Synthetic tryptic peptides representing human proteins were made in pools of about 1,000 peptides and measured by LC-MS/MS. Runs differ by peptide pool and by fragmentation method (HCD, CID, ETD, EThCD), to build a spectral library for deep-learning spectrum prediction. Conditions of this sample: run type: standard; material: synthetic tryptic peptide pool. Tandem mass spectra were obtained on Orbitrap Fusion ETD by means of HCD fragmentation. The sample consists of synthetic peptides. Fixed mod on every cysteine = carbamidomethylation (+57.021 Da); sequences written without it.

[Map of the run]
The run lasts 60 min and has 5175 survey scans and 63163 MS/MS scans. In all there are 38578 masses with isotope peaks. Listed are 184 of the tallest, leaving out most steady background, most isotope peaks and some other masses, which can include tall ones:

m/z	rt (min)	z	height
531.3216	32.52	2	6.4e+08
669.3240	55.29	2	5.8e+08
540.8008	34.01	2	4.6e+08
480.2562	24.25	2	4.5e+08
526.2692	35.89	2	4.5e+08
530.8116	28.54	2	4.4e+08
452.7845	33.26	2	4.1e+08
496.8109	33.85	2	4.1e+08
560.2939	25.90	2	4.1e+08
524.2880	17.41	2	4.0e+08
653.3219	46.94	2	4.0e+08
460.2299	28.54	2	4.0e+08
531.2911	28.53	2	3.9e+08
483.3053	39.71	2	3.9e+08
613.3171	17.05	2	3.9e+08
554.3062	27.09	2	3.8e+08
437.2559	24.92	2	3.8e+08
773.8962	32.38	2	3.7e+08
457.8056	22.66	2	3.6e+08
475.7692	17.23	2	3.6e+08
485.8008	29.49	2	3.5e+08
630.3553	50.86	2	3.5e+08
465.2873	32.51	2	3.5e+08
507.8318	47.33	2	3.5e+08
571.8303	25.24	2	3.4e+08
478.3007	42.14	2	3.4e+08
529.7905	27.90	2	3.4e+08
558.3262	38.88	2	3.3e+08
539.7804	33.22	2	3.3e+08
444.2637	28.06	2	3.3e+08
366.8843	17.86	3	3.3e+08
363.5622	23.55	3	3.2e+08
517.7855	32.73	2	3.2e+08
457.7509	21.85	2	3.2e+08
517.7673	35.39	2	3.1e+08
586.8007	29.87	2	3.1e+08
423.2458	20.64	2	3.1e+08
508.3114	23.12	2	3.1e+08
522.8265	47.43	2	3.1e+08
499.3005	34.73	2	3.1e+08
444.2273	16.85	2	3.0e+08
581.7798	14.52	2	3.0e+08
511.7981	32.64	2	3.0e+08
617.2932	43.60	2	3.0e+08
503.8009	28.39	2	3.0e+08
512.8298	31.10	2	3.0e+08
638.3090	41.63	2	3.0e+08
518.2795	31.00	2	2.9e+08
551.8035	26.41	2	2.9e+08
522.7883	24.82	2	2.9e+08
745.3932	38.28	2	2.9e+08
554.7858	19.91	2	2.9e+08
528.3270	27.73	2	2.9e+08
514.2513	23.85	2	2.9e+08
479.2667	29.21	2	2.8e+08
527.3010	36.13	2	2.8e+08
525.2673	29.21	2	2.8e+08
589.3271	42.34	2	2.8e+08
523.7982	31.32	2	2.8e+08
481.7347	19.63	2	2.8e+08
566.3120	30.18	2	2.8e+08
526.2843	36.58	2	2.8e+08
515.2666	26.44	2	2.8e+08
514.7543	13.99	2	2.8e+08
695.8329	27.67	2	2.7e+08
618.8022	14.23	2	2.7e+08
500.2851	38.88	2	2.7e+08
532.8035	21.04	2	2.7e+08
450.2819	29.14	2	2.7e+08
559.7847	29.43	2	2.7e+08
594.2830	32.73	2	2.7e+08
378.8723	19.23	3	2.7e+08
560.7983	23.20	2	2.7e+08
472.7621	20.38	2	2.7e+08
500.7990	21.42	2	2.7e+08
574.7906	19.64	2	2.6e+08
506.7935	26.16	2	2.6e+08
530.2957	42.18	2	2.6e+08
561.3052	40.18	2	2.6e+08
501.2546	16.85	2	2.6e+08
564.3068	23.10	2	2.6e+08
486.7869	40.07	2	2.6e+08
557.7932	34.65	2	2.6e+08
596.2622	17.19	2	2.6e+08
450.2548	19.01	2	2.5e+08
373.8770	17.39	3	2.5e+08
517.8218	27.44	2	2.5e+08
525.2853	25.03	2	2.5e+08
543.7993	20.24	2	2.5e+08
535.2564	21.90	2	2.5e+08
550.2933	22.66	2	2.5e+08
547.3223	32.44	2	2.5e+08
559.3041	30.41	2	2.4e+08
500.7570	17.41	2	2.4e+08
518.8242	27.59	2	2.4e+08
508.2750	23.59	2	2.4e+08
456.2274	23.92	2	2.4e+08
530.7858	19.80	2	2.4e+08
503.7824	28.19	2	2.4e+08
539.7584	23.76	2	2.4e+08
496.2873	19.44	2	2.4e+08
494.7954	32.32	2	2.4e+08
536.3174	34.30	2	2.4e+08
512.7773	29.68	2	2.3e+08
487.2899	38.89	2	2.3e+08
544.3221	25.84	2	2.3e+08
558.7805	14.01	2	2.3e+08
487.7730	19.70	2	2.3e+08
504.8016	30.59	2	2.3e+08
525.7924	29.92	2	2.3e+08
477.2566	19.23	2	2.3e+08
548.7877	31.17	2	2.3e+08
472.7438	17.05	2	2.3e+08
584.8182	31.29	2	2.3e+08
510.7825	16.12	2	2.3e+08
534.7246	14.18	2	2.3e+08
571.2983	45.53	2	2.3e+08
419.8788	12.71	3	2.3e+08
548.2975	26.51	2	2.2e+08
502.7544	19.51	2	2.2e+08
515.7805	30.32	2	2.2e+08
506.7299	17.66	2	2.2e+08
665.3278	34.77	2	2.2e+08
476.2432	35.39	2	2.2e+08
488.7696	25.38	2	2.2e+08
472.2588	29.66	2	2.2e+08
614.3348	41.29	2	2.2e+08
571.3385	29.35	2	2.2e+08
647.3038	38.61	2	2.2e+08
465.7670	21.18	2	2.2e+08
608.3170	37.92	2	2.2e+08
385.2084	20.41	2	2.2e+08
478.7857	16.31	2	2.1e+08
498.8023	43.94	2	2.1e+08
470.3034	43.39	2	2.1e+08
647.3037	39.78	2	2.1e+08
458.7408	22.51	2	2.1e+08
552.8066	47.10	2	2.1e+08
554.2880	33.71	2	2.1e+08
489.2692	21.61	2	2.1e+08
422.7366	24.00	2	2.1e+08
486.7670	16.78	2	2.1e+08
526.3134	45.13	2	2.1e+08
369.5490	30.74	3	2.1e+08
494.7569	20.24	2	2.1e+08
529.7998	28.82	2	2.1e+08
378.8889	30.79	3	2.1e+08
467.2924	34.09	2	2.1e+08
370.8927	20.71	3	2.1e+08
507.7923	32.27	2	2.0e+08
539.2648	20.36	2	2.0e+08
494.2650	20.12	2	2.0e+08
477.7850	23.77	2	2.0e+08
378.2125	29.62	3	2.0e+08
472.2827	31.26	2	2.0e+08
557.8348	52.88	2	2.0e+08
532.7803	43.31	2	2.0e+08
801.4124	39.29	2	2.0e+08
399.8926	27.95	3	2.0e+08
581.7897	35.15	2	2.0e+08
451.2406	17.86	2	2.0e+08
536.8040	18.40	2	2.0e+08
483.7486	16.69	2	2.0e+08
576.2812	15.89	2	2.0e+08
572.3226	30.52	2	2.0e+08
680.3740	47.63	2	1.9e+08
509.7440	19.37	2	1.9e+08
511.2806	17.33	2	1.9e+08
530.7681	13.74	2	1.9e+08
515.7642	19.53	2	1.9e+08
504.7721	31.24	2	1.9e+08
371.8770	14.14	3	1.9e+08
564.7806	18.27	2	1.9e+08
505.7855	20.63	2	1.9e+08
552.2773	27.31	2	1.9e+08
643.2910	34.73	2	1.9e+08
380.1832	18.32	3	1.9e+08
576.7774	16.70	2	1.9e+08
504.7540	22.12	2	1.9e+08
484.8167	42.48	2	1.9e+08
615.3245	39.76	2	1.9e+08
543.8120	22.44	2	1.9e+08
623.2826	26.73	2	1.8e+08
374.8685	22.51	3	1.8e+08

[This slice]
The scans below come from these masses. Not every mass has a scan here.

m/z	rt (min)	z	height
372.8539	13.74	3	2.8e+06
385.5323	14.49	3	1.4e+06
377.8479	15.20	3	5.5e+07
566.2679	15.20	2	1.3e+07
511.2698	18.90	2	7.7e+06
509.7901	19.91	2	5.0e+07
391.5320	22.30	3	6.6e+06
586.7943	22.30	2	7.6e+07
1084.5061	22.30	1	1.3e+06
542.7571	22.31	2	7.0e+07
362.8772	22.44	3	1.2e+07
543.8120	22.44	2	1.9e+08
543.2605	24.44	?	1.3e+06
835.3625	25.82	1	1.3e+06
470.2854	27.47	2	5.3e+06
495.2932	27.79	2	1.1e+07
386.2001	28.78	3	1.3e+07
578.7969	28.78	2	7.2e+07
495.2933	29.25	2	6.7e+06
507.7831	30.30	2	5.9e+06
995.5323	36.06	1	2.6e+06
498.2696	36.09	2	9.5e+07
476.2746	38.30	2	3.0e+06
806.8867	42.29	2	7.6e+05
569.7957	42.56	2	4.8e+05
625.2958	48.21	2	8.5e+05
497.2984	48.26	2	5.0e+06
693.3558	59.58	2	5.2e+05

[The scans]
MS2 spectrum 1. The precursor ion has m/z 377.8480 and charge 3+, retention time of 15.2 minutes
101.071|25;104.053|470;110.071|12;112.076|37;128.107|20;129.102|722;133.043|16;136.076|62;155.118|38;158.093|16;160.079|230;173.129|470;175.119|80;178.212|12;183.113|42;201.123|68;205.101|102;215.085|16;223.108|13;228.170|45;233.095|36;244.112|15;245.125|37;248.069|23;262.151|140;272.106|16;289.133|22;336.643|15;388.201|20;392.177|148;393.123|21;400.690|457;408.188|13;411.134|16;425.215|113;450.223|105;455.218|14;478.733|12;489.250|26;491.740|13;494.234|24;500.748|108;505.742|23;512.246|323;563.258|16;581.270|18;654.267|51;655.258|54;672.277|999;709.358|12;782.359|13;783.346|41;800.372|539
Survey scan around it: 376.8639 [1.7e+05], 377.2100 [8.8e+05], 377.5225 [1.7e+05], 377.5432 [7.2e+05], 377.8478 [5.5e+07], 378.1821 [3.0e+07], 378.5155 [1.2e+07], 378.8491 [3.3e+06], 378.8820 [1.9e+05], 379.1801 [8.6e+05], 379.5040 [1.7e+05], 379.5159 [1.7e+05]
Peaks accounted for: 104.053 = Imm-M; 133.043 = Imm-C(cam); 136.076 = Imm-Y; 158.093 = y1-NH3; 173.129 = internal TV-CO; 175.119 = y1; 183.113 = internal TV-H2O; 201.123 = internal TV; 205.101 = a2; 215.085 = b2-H2O; 228.170 = internal VK; 233.095 = b2; 245.125 = y2-NH3; 248.069 = internal CS; 262.151 = y2; 289.133 = internal KC; 336.643 = y5++; 388.201 = internal VKC; 392.177 = y6-NH3++; 393.123 = internal CSY-H2O; 400.690 = y6++; 408.188 = y3-NH3; 411.134 = internal CSY; 425.215 = y3; 450.223 = y7++; 489.250 = internal TVKC; 491.740 = y8-H2O++; 494.234 = y4-H2O; 500.748 = y8++; 512.246 = y4; 654.267 = y5-H2O; 672.277 = y5; 782.359 = y6-H2O; 783.346 = y6-NH3; 800.372 = y6
Putative IDs:
  MTVKCSYSR: 99%

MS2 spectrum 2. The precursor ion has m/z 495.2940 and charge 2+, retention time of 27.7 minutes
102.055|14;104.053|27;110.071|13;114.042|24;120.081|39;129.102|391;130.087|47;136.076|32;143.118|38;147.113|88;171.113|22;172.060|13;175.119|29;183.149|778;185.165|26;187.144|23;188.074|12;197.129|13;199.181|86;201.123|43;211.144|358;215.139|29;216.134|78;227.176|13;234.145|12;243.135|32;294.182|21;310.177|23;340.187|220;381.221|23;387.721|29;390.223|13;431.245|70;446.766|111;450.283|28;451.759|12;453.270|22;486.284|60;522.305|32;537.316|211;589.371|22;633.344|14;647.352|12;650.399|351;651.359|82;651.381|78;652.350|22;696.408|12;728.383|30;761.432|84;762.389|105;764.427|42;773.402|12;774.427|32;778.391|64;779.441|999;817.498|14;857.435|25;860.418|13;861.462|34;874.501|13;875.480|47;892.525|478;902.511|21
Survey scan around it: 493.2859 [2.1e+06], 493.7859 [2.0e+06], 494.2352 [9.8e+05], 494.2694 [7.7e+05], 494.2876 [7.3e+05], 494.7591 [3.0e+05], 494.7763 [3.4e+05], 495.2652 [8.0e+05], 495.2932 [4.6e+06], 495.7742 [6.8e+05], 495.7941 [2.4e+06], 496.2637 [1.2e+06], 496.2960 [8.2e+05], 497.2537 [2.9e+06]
Peaks accounted for: 102.055 = Imm-E; 120.081 = Imm-F; 129.102 = y1-H2O; 130.087 = y1-NH3; 147.113 = y1; 183.149 = a2; 201.123 = internal IS; 211.144 = b2; 215.139 = internal LE-CO; 243.135 = internal LE; 294.182 = y2; 340.187 = b3; 381.221 = y6-H2O++; 390.223 = y6++; 446.766 = y7++; 450.283 = y3; 453.270 = b4; 486.284 = prec-H2O++; 537.316 = y4; 650.399 = y5; 696.408 = b6; 761.432 = y6-H2O; 779.441 = y6; 892.525 = y7
Putative IDs:
  PLEISRFK: 99%

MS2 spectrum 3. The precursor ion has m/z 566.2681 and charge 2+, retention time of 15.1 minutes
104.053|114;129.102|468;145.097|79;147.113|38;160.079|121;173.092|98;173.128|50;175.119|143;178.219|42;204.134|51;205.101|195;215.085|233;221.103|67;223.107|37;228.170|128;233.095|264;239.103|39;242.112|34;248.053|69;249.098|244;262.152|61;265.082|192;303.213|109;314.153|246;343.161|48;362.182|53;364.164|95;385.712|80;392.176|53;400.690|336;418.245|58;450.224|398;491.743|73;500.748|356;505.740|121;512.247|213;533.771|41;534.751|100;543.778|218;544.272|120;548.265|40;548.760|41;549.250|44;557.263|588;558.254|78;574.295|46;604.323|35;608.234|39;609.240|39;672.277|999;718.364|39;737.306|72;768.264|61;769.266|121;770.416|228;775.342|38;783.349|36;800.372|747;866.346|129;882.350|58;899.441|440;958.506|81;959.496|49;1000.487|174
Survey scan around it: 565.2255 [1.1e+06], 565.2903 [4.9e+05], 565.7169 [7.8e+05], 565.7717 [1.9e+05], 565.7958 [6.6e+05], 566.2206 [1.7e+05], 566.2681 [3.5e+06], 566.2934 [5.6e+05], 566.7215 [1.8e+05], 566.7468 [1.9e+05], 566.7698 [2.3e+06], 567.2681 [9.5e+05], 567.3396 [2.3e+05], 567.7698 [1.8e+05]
Same neutral mass as scan 1, at another charge and at about the same time. Recurring here: that scan's y1, y2, y4, y5, y6, y6++, y7++ and y8++.
Peaks accounted for: 104.053 = Imm-M; 175.119 = y1; 205.101 = a2; 215.085 = b2-H2O; 228.170 = internal VK; 233.095 = b2; 262.152 = y2; 314.153 = b3-H2O; 392.176 = y6-NH3++; 400.690 = y6++; 450.224 = y7++; 491.743 = y8-H2O++; 500.748 = y8++; 512.247 = y4; 557.263 = prec-H2O++; 672.277 = y5; 783.349 = y6-NH3; 800.372 = y6; 899.441 = y7; 1000.487 = y8
Putative IDs:
  MTVKCSYSR: 99%

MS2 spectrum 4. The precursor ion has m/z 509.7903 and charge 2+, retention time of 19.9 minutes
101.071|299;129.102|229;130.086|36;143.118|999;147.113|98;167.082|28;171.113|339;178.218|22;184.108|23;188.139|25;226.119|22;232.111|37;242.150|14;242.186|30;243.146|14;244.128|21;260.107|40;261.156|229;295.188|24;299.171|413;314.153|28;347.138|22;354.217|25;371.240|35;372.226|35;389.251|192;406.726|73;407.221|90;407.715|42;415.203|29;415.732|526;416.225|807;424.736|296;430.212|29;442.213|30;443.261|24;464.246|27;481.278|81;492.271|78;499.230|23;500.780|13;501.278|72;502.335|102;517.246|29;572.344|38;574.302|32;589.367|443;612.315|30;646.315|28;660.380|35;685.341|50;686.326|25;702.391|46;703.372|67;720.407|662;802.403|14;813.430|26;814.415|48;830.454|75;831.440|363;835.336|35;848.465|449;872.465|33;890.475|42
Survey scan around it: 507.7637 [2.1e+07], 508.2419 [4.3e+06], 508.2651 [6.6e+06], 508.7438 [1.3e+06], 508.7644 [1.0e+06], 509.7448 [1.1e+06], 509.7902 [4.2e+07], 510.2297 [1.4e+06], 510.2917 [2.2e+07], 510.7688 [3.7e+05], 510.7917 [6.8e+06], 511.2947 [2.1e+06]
Peaks accounted for: 101.071 = Imm-Q; 129.102 = y1-H2O; 130.086 = y1-NH3; 143.118 = a2; 147.113 = y1; 171.113 = b2; 232.111 = internal QM-CO; 242.150 = internal IQ; 242.186 = internal IK; 243.146 = y2-H2O; 244.128 = y2-NH3; 260.107 = internal QM; 261.156 = y2; 295.188 = y5++; 299.171 = b3; 347.138 = internal QMS; 371.240 = y3-H2O; 372.226 = y3-NH3; 389.251 = y3; 415.732 = y7-H2O++; 416.225 = y7-NH3++; 424.736 = y7++; 430.212 = b4; 443.261 = internal SIKN; 481.278 = y8++; 499.230 = b5-H2O; 500.780 = prec-H2O++; 501.278 = prec-NH3++; 502.335 = y4; 517.246 = b5; 572.344 = y5-NH3; 589.367 = y5; 612.315 = b6-H2O; 702.391 = y6-H2O; 720.407 = y6; 830.454 = y7-H2O; 831.440 = y7-NH3; 848.465 = y7; 872.465 = b8
Putative IDs:
  GIQMSIKNK: 99%

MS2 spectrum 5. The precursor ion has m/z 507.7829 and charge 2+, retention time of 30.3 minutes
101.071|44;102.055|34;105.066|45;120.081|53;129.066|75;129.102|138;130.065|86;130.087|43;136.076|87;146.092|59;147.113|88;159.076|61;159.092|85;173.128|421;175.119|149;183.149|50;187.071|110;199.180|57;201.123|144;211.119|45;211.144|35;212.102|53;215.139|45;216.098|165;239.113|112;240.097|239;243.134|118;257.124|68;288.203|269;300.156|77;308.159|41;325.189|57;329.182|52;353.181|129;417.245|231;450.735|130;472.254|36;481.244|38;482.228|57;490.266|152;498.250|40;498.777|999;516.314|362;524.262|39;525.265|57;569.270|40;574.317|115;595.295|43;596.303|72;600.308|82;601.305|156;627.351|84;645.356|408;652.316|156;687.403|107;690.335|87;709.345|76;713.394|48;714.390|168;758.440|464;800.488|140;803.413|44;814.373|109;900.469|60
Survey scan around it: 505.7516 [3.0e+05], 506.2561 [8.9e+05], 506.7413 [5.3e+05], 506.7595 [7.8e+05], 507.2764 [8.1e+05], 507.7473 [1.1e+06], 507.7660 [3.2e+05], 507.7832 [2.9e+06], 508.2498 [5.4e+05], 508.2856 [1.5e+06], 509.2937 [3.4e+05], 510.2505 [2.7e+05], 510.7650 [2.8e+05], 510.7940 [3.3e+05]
Peaks accounted for: 101.071 = a1; 102.055 = Imm-E; 175.119 = y1; 215.139 = internal LE-CO; 239.113 = b2-H2O; 240.097 = b2-NH3; 243.134 = internal LE; 257.124 = b2; 288.203 = y2; 353.181 = b3-NH3; 417.245 = y3; 481.244 = b4-H2O; 482.228 = b4-NH3; 498.777 = prec-H2O++; 516.314 = y4; 627.351 = y5-H2O; 645.356 = y5; 709.345 = b6-H2O; 758.440 = y6
Putative IDs:
  QQLEVELR: 98%

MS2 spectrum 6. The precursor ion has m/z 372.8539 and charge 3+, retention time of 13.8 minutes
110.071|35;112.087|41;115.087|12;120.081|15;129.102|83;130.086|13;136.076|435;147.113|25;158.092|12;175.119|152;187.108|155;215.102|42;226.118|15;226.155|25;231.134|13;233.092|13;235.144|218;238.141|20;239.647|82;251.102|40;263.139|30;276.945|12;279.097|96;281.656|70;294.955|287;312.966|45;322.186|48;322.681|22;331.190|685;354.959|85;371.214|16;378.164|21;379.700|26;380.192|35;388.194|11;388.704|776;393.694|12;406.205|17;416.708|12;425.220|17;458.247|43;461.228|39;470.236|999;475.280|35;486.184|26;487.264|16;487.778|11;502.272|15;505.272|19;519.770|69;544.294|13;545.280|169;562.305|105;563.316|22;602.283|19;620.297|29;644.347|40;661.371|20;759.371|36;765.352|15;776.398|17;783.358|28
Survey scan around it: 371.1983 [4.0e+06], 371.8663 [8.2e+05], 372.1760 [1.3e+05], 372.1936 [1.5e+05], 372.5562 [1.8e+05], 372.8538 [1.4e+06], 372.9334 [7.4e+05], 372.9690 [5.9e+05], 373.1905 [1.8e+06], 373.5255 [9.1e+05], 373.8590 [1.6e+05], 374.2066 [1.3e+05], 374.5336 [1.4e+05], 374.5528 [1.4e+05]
Peaks accounted for: -
Putative IDs: unidentified

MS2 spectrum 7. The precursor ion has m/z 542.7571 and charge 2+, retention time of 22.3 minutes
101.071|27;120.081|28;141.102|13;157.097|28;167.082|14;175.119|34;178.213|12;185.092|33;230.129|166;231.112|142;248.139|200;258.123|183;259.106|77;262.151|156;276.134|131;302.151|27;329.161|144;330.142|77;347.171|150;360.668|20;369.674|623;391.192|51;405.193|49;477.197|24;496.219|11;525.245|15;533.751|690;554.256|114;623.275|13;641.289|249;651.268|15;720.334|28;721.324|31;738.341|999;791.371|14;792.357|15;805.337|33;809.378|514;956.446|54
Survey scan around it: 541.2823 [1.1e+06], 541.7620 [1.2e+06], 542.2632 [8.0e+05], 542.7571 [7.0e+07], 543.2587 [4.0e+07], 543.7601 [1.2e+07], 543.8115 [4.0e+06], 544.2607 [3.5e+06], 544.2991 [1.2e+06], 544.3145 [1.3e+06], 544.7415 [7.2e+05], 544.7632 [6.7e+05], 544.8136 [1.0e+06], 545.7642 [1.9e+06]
Peaks accounted for: 101.071 = a1; 120.081 = Imm-F; 157.097 = internal PS-CO; 167.082 = internal PS-H2O; 175.119 = y1; 185.092 = internal PS; 248.139 = a2; 258.123 = b2-H2O; 259.106 = b2-NH3; 262.151 = y2; 276.134 = b2; 329.161 = b3-H2O; 330.142 = b3-NH3; 347.171 = b3; 360.668 = y6-H2O++; 369.674 = y6++; 391.192 = y3; 405.193 = y7++; 477.197 = internal PSYE; 533.751 = prec-H2O++; 554.256 = y4; 623.275 = y5-H2O; 641.289 = y5; 720.334 = y6-H2O; 738.341 = y6; 791.371 = y7-H2O; 792.357 = y7-NH3; 809.378 = y7; 956.446 = y8
Putative IDs:
  QFAPSYESR: 99%

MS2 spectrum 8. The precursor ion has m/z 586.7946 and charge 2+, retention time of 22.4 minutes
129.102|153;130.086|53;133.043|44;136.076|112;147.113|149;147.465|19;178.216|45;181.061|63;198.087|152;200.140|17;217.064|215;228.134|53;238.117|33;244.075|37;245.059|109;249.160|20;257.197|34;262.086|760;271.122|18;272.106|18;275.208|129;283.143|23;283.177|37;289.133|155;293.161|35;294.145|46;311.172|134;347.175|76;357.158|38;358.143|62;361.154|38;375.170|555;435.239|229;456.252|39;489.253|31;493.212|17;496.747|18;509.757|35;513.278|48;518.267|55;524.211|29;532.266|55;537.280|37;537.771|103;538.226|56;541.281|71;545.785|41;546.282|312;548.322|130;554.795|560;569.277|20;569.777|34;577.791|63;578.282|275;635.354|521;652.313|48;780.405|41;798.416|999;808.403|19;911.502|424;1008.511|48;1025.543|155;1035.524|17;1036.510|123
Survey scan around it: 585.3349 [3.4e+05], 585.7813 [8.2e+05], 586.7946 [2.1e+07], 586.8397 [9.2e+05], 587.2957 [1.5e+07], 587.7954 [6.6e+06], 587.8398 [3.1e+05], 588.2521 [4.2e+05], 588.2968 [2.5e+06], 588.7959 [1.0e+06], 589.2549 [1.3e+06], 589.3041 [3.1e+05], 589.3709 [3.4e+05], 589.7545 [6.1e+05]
Peaks accounted for: 129.102 = y1-H2O; 130.086 = y1-NH3; 133.043 = Imm-C(cam); 136.076 = Imm-Y; 147.113 = y1; 198.087 = b2-CH4SO; 200.140 = internal NL-CO; 228.134 = internal NL; 244.075 = b2-H2O; 245.059 = b2-NH3; 257.197 = y2-H2O; 262.086 = b2; 275.208 = y2; 289.133 = internal CK; 311.172 = b3-CH4SO; 347.175 = a3; 357.158 = b3-H2O; 358.143 = b3-NH3; 361.154 = internal SLC; 375.170 = b3; 435.239 = y3; 456.252 = y7++; 489.253 = internal SLCK; 513.278 = y8++; 524.211 = internal YSLC; 548.322 = y4; 554.795 = prec-CH4SO++; 577.791 = prec-H2O++; 578.282 = prec-NH3++; 635.354 = y5; 780.405 = y6-H2O; 798.416 = y6; 911.502 = y7; 1008.511 = y8-NH3; 1025.543 = y8
Putative IDs:
  M(ox)NLYSLCKK: 99%

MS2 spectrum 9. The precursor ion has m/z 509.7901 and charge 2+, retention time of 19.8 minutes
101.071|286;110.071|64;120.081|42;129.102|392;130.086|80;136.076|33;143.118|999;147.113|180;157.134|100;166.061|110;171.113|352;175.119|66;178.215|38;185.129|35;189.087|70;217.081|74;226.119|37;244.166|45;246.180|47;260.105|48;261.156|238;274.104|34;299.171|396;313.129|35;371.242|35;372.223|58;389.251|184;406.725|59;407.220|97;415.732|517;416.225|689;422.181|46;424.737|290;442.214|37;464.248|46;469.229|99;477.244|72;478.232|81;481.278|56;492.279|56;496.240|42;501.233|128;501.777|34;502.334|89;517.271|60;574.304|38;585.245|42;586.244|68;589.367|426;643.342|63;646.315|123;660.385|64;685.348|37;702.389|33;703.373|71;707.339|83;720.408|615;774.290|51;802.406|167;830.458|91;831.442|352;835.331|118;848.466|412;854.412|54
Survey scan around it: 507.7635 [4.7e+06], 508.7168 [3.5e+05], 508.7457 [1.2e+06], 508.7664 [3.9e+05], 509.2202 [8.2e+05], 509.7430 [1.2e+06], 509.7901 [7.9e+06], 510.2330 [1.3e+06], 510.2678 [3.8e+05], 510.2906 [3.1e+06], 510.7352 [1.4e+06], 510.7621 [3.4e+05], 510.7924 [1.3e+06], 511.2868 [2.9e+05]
The same precursor as scan 4 and at about the same time. Shared peaks include that scan's y2, y3, y4, y5, y6, y7, y7++ and y8++.
Peaks accounted for: 101.071 = Imm-Q; 129.102 = y1-H2O; 130.086 = y1-NH3; 143.118 = a2; 147.113 = y1; 171.113 = b2; 260.105 = internal QM; 261.156 = y2; 299.171 = b3; 371.242 = y3-H2O; 372.223 = y3-NH3; 389.251 = y3; 415.732 = y7-H2O++; 416.225 = y7-NH3++; 424.737 = y7++; 481.278 = y8++; 502.334 = y4; 589.367 = y5; 720.408 = y6; 830.458 = y7-H2O; 831.442 = y7-NH3; 848.466 = y7
Putative IDs:
  GIQMSIKNK: 99%
Another precursor seems to contribute: SEGVELNDR [z=2] - 175.119 = y1; 217.081 = b2; 274.104 = b3; 517.271 = y4; 646.315 = y5; 802.406 = y7

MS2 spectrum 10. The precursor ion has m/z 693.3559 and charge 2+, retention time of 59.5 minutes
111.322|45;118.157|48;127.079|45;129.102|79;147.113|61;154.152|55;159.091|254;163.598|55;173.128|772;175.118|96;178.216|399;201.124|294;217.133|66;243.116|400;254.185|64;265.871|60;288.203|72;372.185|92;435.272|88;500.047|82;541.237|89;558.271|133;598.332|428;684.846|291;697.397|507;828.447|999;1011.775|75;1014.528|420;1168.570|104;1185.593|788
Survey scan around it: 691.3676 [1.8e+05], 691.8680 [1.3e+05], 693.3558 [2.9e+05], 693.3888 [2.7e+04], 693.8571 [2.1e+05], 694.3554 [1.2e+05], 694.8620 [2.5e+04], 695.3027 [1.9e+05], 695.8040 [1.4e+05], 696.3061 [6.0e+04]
Peaks accounted for: 159.091 = Imm-W; 173.128 = a2; 175.118 = y1; 201.124 = b2; 288.203 = y2; 372.185 = b4; 435.272 = y3; 541.237 = b5-NH3; 558.271 = b5; 598.332 = y4; 684.846 = prec-NH3++; 697.397 = y5; 828.447 = y6; 1014.528 = y7; 1168.570 = y9-NH3; 1185.593 = y9
Putative IDs:
  SLGNWMVYFLR: 99%

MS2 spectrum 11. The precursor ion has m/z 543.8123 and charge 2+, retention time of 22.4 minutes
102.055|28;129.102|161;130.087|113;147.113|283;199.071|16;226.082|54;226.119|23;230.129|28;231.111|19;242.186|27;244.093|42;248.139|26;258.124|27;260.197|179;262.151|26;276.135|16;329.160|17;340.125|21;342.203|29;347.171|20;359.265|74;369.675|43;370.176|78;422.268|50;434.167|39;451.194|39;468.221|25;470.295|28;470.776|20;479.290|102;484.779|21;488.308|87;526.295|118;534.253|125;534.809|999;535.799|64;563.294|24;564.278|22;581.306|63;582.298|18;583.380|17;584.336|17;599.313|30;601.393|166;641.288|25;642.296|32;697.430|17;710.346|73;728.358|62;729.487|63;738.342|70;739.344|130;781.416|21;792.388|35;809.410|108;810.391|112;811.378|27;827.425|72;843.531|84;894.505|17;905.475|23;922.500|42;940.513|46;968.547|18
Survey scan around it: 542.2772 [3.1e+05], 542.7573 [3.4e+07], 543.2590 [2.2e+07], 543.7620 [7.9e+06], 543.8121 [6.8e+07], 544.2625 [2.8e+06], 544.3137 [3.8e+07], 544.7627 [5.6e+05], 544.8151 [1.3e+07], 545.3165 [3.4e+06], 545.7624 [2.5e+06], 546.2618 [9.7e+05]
Peaks accounted for: 102.055 = a1; 129.102 = y1-H2O; 130.087 = y1-NH3; 147.113 = y1; 226.082 = b2-H2O; 242.186 = y2-H2O; 244.093 = b2; 260.197 = y2; 340.125 = b3-H2O; 342.203 = internal LEV; 359.265 = y3; 422.268 = y7++; 468.221 = b4-H2O; 470.295 = y4-H2O; 479.290 = y8++; 488.308 = y4; 534.809 = prec-H2O++; 581.306 = b5-H2O; 583.380 = y5-H2O; 599.313 = b5; 601.393 = y5; 710.346 = b6-H2O; 728.358 = b6; 729.487 = y6; 809.410 = b7-H2O; 827.425 = b7; 843.531 = y7; 922.500 = b8-H2O; 940.513 = b8
Putative IDs:
  ENNKLEVLK: 99%

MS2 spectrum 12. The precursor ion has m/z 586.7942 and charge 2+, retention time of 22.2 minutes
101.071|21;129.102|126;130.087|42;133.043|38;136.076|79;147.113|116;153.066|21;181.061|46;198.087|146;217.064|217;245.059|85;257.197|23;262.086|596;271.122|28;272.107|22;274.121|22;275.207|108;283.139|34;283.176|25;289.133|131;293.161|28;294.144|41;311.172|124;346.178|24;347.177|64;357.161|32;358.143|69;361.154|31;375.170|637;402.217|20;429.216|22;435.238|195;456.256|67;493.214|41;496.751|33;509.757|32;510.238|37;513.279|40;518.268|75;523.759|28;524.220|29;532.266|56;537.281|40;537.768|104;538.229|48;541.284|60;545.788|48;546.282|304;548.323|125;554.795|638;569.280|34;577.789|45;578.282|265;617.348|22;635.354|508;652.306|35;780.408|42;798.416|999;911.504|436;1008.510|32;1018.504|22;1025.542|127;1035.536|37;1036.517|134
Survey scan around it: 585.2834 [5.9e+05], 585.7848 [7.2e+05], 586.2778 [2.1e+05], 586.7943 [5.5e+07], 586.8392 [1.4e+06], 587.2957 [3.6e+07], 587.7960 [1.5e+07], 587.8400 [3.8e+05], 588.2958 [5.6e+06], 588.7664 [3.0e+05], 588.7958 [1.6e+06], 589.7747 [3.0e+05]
The same precursor as scan 8 and at about the same time. Shared peaks include scan 8's y3, y4, y5, y6, y7, y7++, y8 and y8++.
Peaks accounted for: 129.102 = y1-H2O; 130.087 = y1-NH3; 133.043 = Imm-C(cam); 136.076 = Imm-Y; 147.113 = y1; 198.087 = b2-CH4SO; 245.059 = b2-NH3; 257.197 = y2-H2O; 262.086 = b2; 274.121 = internal LC; 275.207 = y2; 289.133 = internal CK; 311.172 = b3-CH4SO; 347.177 = a3; 357.161 = b3-H2O; 358.143 = b3-NH3; 361.154 = internal SLC; 375.170 = b3; 402.217 = internal LCK; 435.238 = y3; 456.256 = y7++; 510.238 = a4; 513.279 = y8++; 524.220 = internal YSLC; 538.229 = b4; 548.323 = y4; 554.795 = prec-CH4SO++; 577.789 = prec-H2O++; 578.282 = prec-NH3++; 617.348 = y5-H2O; 635.354 = y5; 780.408 = y6-H2O; 798.416 = y6; 911.504 = y7; 1008.510 = y8-NH3; 1025.542 = y8
Putative IDs:
  M(ox)NLYSLCKK: 99%

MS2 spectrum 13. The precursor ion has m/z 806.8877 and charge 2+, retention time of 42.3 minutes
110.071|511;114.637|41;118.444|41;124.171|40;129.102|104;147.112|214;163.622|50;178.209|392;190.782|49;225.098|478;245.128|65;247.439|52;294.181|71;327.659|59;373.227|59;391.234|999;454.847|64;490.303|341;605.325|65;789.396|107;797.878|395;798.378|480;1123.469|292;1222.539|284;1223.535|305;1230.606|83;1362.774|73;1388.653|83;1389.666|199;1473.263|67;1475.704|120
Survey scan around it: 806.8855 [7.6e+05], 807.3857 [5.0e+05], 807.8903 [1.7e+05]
Peaks accounted for: 110.071 = Imm-H; 129.102 = y1-H2O; 147.112 = y1; 225.098 = b2; 245.128 = internal PF; 294.181 = y2; 373.227 = y3-H2O; 391.234 = y3; 490.303 = y4; 605.325 = y5; 797.878 = prec-H2O++; 798.378 = prec-NH3++; 1123.469 = b10; 1222.539 = b11; 1223.535 = b11 isotope; 1230.606 = y10; 1388.653 = y12; 1475.704 = y13
Putative IDs:
  HSGTFSYLDDVPFK: 99%

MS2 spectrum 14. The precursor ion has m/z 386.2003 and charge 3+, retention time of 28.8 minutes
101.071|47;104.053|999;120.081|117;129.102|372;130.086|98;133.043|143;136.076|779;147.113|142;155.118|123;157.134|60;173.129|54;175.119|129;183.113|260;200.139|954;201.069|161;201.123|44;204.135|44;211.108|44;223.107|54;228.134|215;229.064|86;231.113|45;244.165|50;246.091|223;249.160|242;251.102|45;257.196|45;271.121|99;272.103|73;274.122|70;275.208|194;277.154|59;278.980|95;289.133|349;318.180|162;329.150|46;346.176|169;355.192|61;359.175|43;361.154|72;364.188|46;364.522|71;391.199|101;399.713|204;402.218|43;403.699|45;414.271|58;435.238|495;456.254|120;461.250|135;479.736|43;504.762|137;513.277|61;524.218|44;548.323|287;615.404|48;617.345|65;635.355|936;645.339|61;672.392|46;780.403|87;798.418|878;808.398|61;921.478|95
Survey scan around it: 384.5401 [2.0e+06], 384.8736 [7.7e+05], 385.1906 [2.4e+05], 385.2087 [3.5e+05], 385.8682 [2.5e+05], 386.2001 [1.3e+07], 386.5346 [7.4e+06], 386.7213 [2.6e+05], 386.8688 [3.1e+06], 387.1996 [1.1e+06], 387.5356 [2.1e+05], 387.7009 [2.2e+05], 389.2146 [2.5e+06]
Relative to scan 12, this peptide measures about 15.99 Da lighter. Shared peaks include that scan's y1, y2, y3, y4, y5, y6, y7++ and y8++. Moved by the same mass: scan 12's b2 to 246.091, b3 to 359.175.
Peaks accounted for: 104.053 = Imm-M; 129.102 = y1-H2O; 130.086 = y1-NH3; 133.043 = Imm-C(cam); 136.076 = Imm-Y; 147.113 = y1; 173.129 = internal SL-CO; 183.113 = internal SL-H2O; 200.139 = internal NL-CO; 201.123 = internal SL; 223.107 = internal YS-CO; 228.134 = internal NL; 229.064 = b2-NH3; 246.091 = b2; 249.160 = internal LY-CO; 251.102 = internal YS; 257.196 = y2-H2O; 274.122 = internal LC; 275.208 = y2; 277.154 = internal LY; 289.133 = internal CK; 318.180 = y5++; 346.176 = internal LYS-H2O; 359.175 = b3; 361.154 = internal SLC; 364.188 = internal LYS; 391.199 = y6-NH3++; 399.713 = y6++; 402.218 = internal LCK; 435.238 = y3; 456.254 = y7++; 504.762 = y8-NH3++; 513.277 = y8++; 524.218 = internal YSLC; 548.323 = y4; 617.345 = y5-H2O; 635.355 = y5; 780.403 = y6-H2O; 798.418 = y6
Putative IDs:
  MNLYSLCKK: 99%

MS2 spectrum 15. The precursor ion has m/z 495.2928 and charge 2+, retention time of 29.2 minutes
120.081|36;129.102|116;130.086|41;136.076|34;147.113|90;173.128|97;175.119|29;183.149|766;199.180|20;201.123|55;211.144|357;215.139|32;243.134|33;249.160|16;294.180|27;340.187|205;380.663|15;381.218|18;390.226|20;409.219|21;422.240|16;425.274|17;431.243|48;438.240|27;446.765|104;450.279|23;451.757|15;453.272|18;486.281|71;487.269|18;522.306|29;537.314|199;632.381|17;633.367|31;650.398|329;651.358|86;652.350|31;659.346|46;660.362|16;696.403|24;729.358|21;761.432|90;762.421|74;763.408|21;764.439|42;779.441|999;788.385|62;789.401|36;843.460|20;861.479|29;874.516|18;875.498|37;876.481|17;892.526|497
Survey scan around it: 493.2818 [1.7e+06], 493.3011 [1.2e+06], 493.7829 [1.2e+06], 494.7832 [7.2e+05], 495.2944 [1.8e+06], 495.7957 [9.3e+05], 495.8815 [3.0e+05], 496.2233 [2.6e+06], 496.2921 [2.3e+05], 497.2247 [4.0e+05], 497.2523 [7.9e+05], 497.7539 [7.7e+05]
The same precursor as scan 2, but 2 min later. The peaks in common include that scan's y2, y3, y4, y5, y6, y6++, y7 and y7++.
Peaks accounted for: 120.081 = Imm-F; 129.102 = y1-H2O; 130.086 = y1-NH3; 147.113 = y1; 173.128 = internal IS-CO; 183.149 = a2; 201.123 = internal IS; 211.144 = b2; 215.139 = internal LE-CO; 243.134 = internal LE; 294.180 = y2; 340.187 = b3; 381.218 = y6-H2O++; 390.226 = y6++; 422.240 = b7++; 425.274 = a4; 446.765 = y7++; 450.279 = y3; 453.272 = b4; 537.314 = y4; 633.367 = y5-NH3; 650.398 = y5; 696.403 = b6; 761.432 = y6-H2O; 762.421 = y6-NH3; 779.441 = y6; 874.516 = y7-H2O; 875.498 = y7-NH3; 892.526 = y7
Putative IDs:
  PLEISRFK: 99%

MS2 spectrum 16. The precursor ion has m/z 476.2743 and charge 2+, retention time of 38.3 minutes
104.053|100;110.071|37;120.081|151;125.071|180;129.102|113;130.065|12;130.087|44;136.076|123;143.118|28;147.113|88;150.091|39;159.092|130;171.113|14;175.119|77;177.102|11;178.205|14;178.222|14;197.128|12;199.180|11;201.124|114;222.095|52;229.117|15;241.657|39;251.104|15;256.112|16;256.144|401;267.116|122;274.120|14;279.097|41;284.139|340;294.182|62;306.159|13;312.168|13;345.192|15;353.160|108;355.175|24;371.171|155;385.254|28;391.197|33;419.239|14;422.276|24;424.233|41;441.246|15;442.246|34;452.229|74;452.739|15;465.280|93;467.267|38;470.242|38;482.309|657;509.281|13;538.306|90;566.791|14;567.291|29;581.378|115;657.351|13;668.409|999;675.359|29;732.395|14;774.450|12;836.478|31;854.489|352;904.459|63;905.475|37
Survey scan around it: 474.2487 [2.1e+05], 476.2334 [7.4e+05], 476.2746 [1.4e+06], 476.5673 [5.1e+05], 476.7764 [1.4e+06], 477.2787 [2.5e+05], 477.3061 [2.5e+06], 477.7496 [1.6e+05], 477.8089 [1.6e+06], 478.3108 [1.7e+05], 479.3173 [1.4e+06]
Peaks accounted for: 159.092 = Imm-W; 175.119 = y1; 197.128 = internal VP; 241.657 = y4++; 256.112 = internal WS-H2O; 256.144 = a2; 274.120 = internal WS; 284.139 = b2; 294.182 = internal VPP; 353.160 = b3-H2O; 371.171 = b3; 385.254 = y3; 419.239 = y7-NH3++; 442.246 = a4; 452.229 = b4-H2O; 465.280 = y4-NH3; 467.267 = prec-H2O++; 470.242 = b4; 482.309 = y4; 567.291 = b5; 581.378 = y5; 668.409 = y6; 836.478 = y7-H2O; 854.489 = y7
Putative IDs:
  PWSVPPLR: 99%

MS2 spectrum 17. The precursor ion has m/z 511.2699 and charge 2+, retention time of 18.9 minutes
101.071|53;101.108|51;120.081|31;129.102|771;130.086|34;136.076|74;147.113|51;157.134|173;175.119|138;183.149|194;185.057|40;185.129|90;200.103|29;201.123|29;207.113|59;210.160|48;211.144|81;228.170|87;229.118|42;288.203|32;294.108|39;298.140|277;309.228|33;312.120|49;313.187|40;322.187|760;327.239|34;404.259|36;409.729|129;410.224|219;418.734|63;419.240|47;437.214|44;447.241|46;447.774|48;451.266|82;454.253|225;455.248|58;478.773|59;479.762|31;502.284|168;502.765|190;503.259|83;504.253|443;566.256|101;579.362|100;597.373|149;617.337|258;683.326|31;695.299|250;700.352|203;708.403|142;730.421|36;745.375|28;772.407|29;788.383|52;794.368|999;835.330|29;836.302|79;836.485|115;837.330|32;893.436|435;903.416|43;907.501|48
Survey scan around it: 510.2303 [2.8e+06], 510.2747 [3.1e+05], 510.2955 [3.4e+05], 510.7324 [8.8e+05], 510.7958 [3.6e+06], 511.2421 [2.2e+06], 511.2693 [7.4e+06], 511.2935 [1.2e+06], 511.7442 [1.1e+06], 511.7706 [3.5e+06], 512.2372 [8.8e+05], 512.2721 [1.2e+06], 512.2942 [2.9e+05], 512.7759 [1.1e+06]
Peaks accounted for: -
Putative IDs: no peptide assigned

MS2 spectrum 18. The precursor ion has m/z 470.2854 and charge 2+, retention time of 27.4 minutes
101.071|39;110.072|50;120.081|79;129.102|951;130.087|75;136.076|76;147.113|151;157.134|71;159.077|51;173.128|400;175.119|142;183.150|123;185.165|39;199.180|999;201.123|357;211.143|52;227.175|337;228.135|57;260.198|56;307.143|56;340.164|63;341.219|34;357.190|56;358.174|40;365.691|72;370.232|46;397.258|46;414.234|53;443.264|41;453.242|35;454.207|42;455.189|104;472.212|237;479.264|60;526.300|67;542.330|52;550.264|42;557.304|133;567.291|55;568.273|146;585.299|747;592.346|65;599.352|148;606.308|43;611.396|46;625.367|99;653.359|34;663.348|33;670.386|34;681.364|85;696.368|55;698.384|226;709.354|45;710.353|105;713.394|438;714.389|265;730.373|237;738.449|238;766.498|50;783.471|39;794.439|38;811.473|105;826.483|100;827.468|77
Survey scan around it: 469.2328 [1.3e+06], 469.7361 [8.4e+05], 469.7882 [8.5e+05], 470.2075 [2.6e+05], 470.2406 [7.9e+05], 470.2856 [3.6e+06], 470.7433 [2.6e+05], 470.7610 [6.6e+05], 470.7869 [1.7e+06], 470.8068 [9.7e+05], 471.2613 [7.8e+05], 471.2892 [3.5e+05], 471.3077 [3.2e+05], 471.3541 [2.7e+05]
Peaks accounted for: -
Putative IDs: no peptide assigned

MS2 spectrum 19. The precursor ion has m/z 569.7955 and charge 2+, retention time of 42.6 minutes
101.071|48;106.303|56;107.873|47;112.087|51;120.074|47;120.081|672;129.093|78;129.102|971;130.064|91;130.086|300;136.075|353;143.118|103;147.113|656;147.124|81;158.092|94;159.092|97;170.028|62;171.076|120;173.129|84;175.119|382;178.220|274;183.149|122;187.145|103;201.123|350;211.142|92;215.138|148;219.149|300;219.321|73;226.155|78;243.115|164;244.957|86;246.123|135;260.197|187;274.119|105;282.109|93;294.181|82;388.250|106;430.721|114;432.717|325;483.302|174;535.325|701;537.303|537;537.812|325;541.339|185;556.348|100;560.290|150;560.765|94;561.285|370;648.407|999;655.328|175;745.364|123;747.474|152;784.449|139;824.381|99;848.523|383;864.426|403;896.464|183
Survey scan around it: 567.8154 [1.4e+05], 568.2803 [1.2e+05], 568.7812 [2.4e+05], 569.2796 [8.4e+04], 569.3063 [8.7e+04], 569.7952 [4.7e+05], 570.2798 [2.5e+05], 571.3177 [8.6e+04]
Peaks accounted for: -
Putative IDs: unidentified

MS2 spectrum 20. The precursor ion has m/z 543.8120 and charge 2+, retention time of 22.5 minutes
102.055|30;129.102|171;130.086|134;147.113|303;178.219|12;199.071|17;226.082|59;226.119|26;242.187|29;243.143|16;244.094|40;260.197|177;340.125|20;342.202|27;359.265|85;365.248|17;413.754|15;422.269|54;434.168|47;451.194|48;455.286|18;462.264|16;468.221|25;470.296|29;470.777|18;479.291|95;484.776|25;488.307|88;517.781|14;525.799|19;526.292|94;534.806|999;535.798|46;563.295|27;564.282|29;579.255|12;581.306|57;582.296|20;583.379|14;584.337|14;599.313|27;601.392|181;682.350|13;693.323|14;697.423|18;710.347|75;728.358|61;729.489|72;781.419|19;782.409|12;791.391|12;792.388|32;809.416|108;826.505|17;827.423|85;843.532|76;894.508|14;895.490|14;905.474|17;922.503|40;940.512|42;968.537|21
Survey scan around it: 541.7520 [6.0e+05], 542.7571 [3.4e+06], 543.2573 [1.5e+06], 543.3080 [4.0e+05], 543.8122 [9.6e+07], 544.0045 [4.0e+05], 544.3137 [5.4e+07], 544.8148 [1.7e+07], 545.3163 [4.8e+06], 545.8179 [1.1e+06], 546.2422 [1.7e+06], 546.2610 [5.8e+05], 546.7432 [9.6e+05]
Same precursor as scan 11 and at about the same time. The peaks in common include that scan's y2, y3, y4, y5, y6, y7, y7++ and y8++.
Peaks accounted for: 102.055 = a1; 129.102 = y1-H2O; 130.086 = y1-NH3; 147.113 = y1; 226.082 = b2-H2O; 242.187 = y2-H2O; 243.143 = internal NK; 244.094 = b2; 260.197 = y2; 340.125 = b3-H2O; 342.202 = internal LEV; 359.265 = y3; 365.248 = y6++; 413.754 = y7-NH3++; 422.269 = y7++; 455.286 = internal LEVL; 468.221 = b4-H2O; 470.296 = y4-H2O; 479.291 = y8++; 488.307 = y4; 534.806 = prec-H2O++; 581.306 = b5-H2O; 583.379 = y5-H2O; 599.313 = b5; 601.392 = y5; 710.347 = b6-H2O; 728.358 = b6; 729.489 = y6; 809.416 = b7-H2O; 826.505 = y7-NH3; 827.423 = b7; 843.532 = y7; 922.503 = b8-H2O; 940.512 = b8
Putative IDs:
  ENNKLEVLK: 99%

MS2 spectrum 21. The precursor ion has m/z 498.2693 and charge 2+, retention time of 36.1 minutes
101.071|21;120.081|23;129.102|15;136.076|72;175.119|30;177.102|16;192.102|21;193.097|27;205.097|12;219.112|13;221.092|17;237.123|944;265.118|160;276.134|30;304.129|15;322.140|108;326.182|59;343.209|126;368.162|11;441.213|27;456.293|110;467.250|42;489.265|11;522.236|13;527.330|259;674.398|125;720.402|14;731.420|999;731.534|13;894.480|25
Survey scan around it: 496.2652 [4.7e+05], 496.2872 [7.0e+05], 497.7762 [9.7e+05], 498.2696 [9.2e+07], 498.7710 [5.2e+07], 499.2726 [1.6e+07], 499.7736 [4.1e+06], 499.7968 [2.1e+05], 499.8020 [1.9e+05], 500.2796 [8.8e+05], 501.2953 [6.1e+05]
Peaks accounted for: 120.081 = Imm-F; 136.076 = Imm-Y; 175.119 = y1; 177.102 = internal GF-CO; 193.097 = internal YG-CO; 205.097 = internal GF; 219.112 = internal FA; 221.092 = internal YG; 237.123 = a2; 265.118 = b2; 276.134 = internal GFA; 304.129 = b3-H2O; 322.140 = b3; 326.182 = y3-NH3; 343.209 = y3; 368.162 = internal YGF; 456.293 = y4; 489.265 = prec-H2O++; 522.236 = b5-H2O; 527.330 = y5; 674.398 = y6; 731.420 = y7; 894.480 = y8
Putative IDs:
  TYGFALPAR: 99%

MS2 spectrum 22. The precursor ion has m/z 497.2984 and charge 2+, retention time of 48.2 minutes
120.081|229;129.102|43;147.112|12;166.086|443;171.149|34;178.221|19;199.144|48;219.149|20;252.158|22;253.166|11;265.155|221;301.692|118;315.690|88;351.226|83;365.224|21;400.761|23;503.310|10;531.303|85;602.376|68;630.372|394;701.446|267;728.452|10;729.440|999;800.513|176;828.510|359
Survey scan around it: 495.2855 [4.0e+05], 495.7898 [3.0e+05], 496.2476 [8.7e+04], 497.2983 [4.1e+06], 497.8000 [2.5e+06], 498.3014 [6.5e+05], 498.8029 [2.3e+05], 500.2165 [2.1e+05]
Peaks accounted for: 120.081 = Imm-F; 166.086 = y1; 171.149 = internal VV-CO; 199.144 = internal VV; 253.166 = b2-NH3; 265.155 = y2; 315.690 = b5++; 365.224 = b6++; 503.310 = a4; 531.303 = b4; 602.376 = a5; 630.372 = b5; 701.446 = a6; 729.440 = b6; 800.513 = a7; 828.510 = b7
Putative IDs:
  IRNFVVVF: 99%

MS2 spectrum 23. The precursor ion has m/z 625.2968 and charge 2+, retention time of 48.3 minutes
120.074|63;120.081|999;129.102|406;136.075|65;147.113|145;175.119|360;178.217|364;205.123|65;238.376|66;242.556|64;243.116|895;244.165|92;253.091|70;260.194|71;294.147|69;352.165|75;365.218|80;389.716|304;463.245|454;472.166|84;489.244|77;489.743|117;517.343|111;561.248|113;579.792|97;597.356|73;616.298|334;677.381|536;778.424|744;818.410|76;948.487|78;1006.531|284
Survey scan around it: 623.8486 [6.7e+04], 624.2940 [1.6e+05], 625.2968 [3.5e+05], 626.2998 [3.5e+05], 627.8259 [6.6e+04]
Peaks accounted for: -
Putative IDs: no confident match

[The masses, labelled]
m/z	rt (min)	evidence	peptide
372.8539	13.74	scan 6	unassigned
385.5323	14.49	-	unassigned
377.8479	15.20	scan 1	MTVKCSYSR
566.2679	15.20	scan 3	MTVKCSYSR
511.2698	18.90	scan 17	unassigned
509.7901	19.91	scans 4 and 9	GIQMSIKNK
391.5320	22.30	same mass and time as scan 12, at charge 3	M(ox)NLYSLCKK
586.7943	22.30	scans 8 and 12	M(ox)NLYSLCKK
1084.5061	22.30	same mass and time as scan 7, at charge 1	QFAPSYESR
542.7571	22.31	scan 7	QFAPSYESR
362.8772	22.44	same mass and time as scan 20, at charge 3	ENNKLEVLK
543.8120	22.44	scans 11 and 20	ENNKLEVLK
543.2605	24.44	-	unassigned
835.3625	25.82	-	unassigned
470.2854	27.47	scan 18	unassigned
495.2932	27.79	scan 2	PLEISRFK
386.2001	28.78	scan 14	MNLYSLCKK
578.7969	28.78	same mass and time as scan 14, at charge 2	MNLYSLCKK
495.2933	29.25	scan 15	PLEISRFK
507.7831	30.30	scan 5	QQLEVELR
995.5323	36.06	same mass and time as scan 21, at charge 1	TYGFALPAR
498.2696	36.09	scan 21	TYGFALPAR
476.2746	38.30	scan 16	PWSVPPLR
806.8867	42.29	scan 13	HSGTFSYLDDVPFK
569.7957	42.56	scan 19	unassigned
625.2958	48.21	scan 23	unassigned
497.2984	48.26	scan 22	IRNFVVVF
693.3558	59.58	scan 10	SLGNWMVYFLR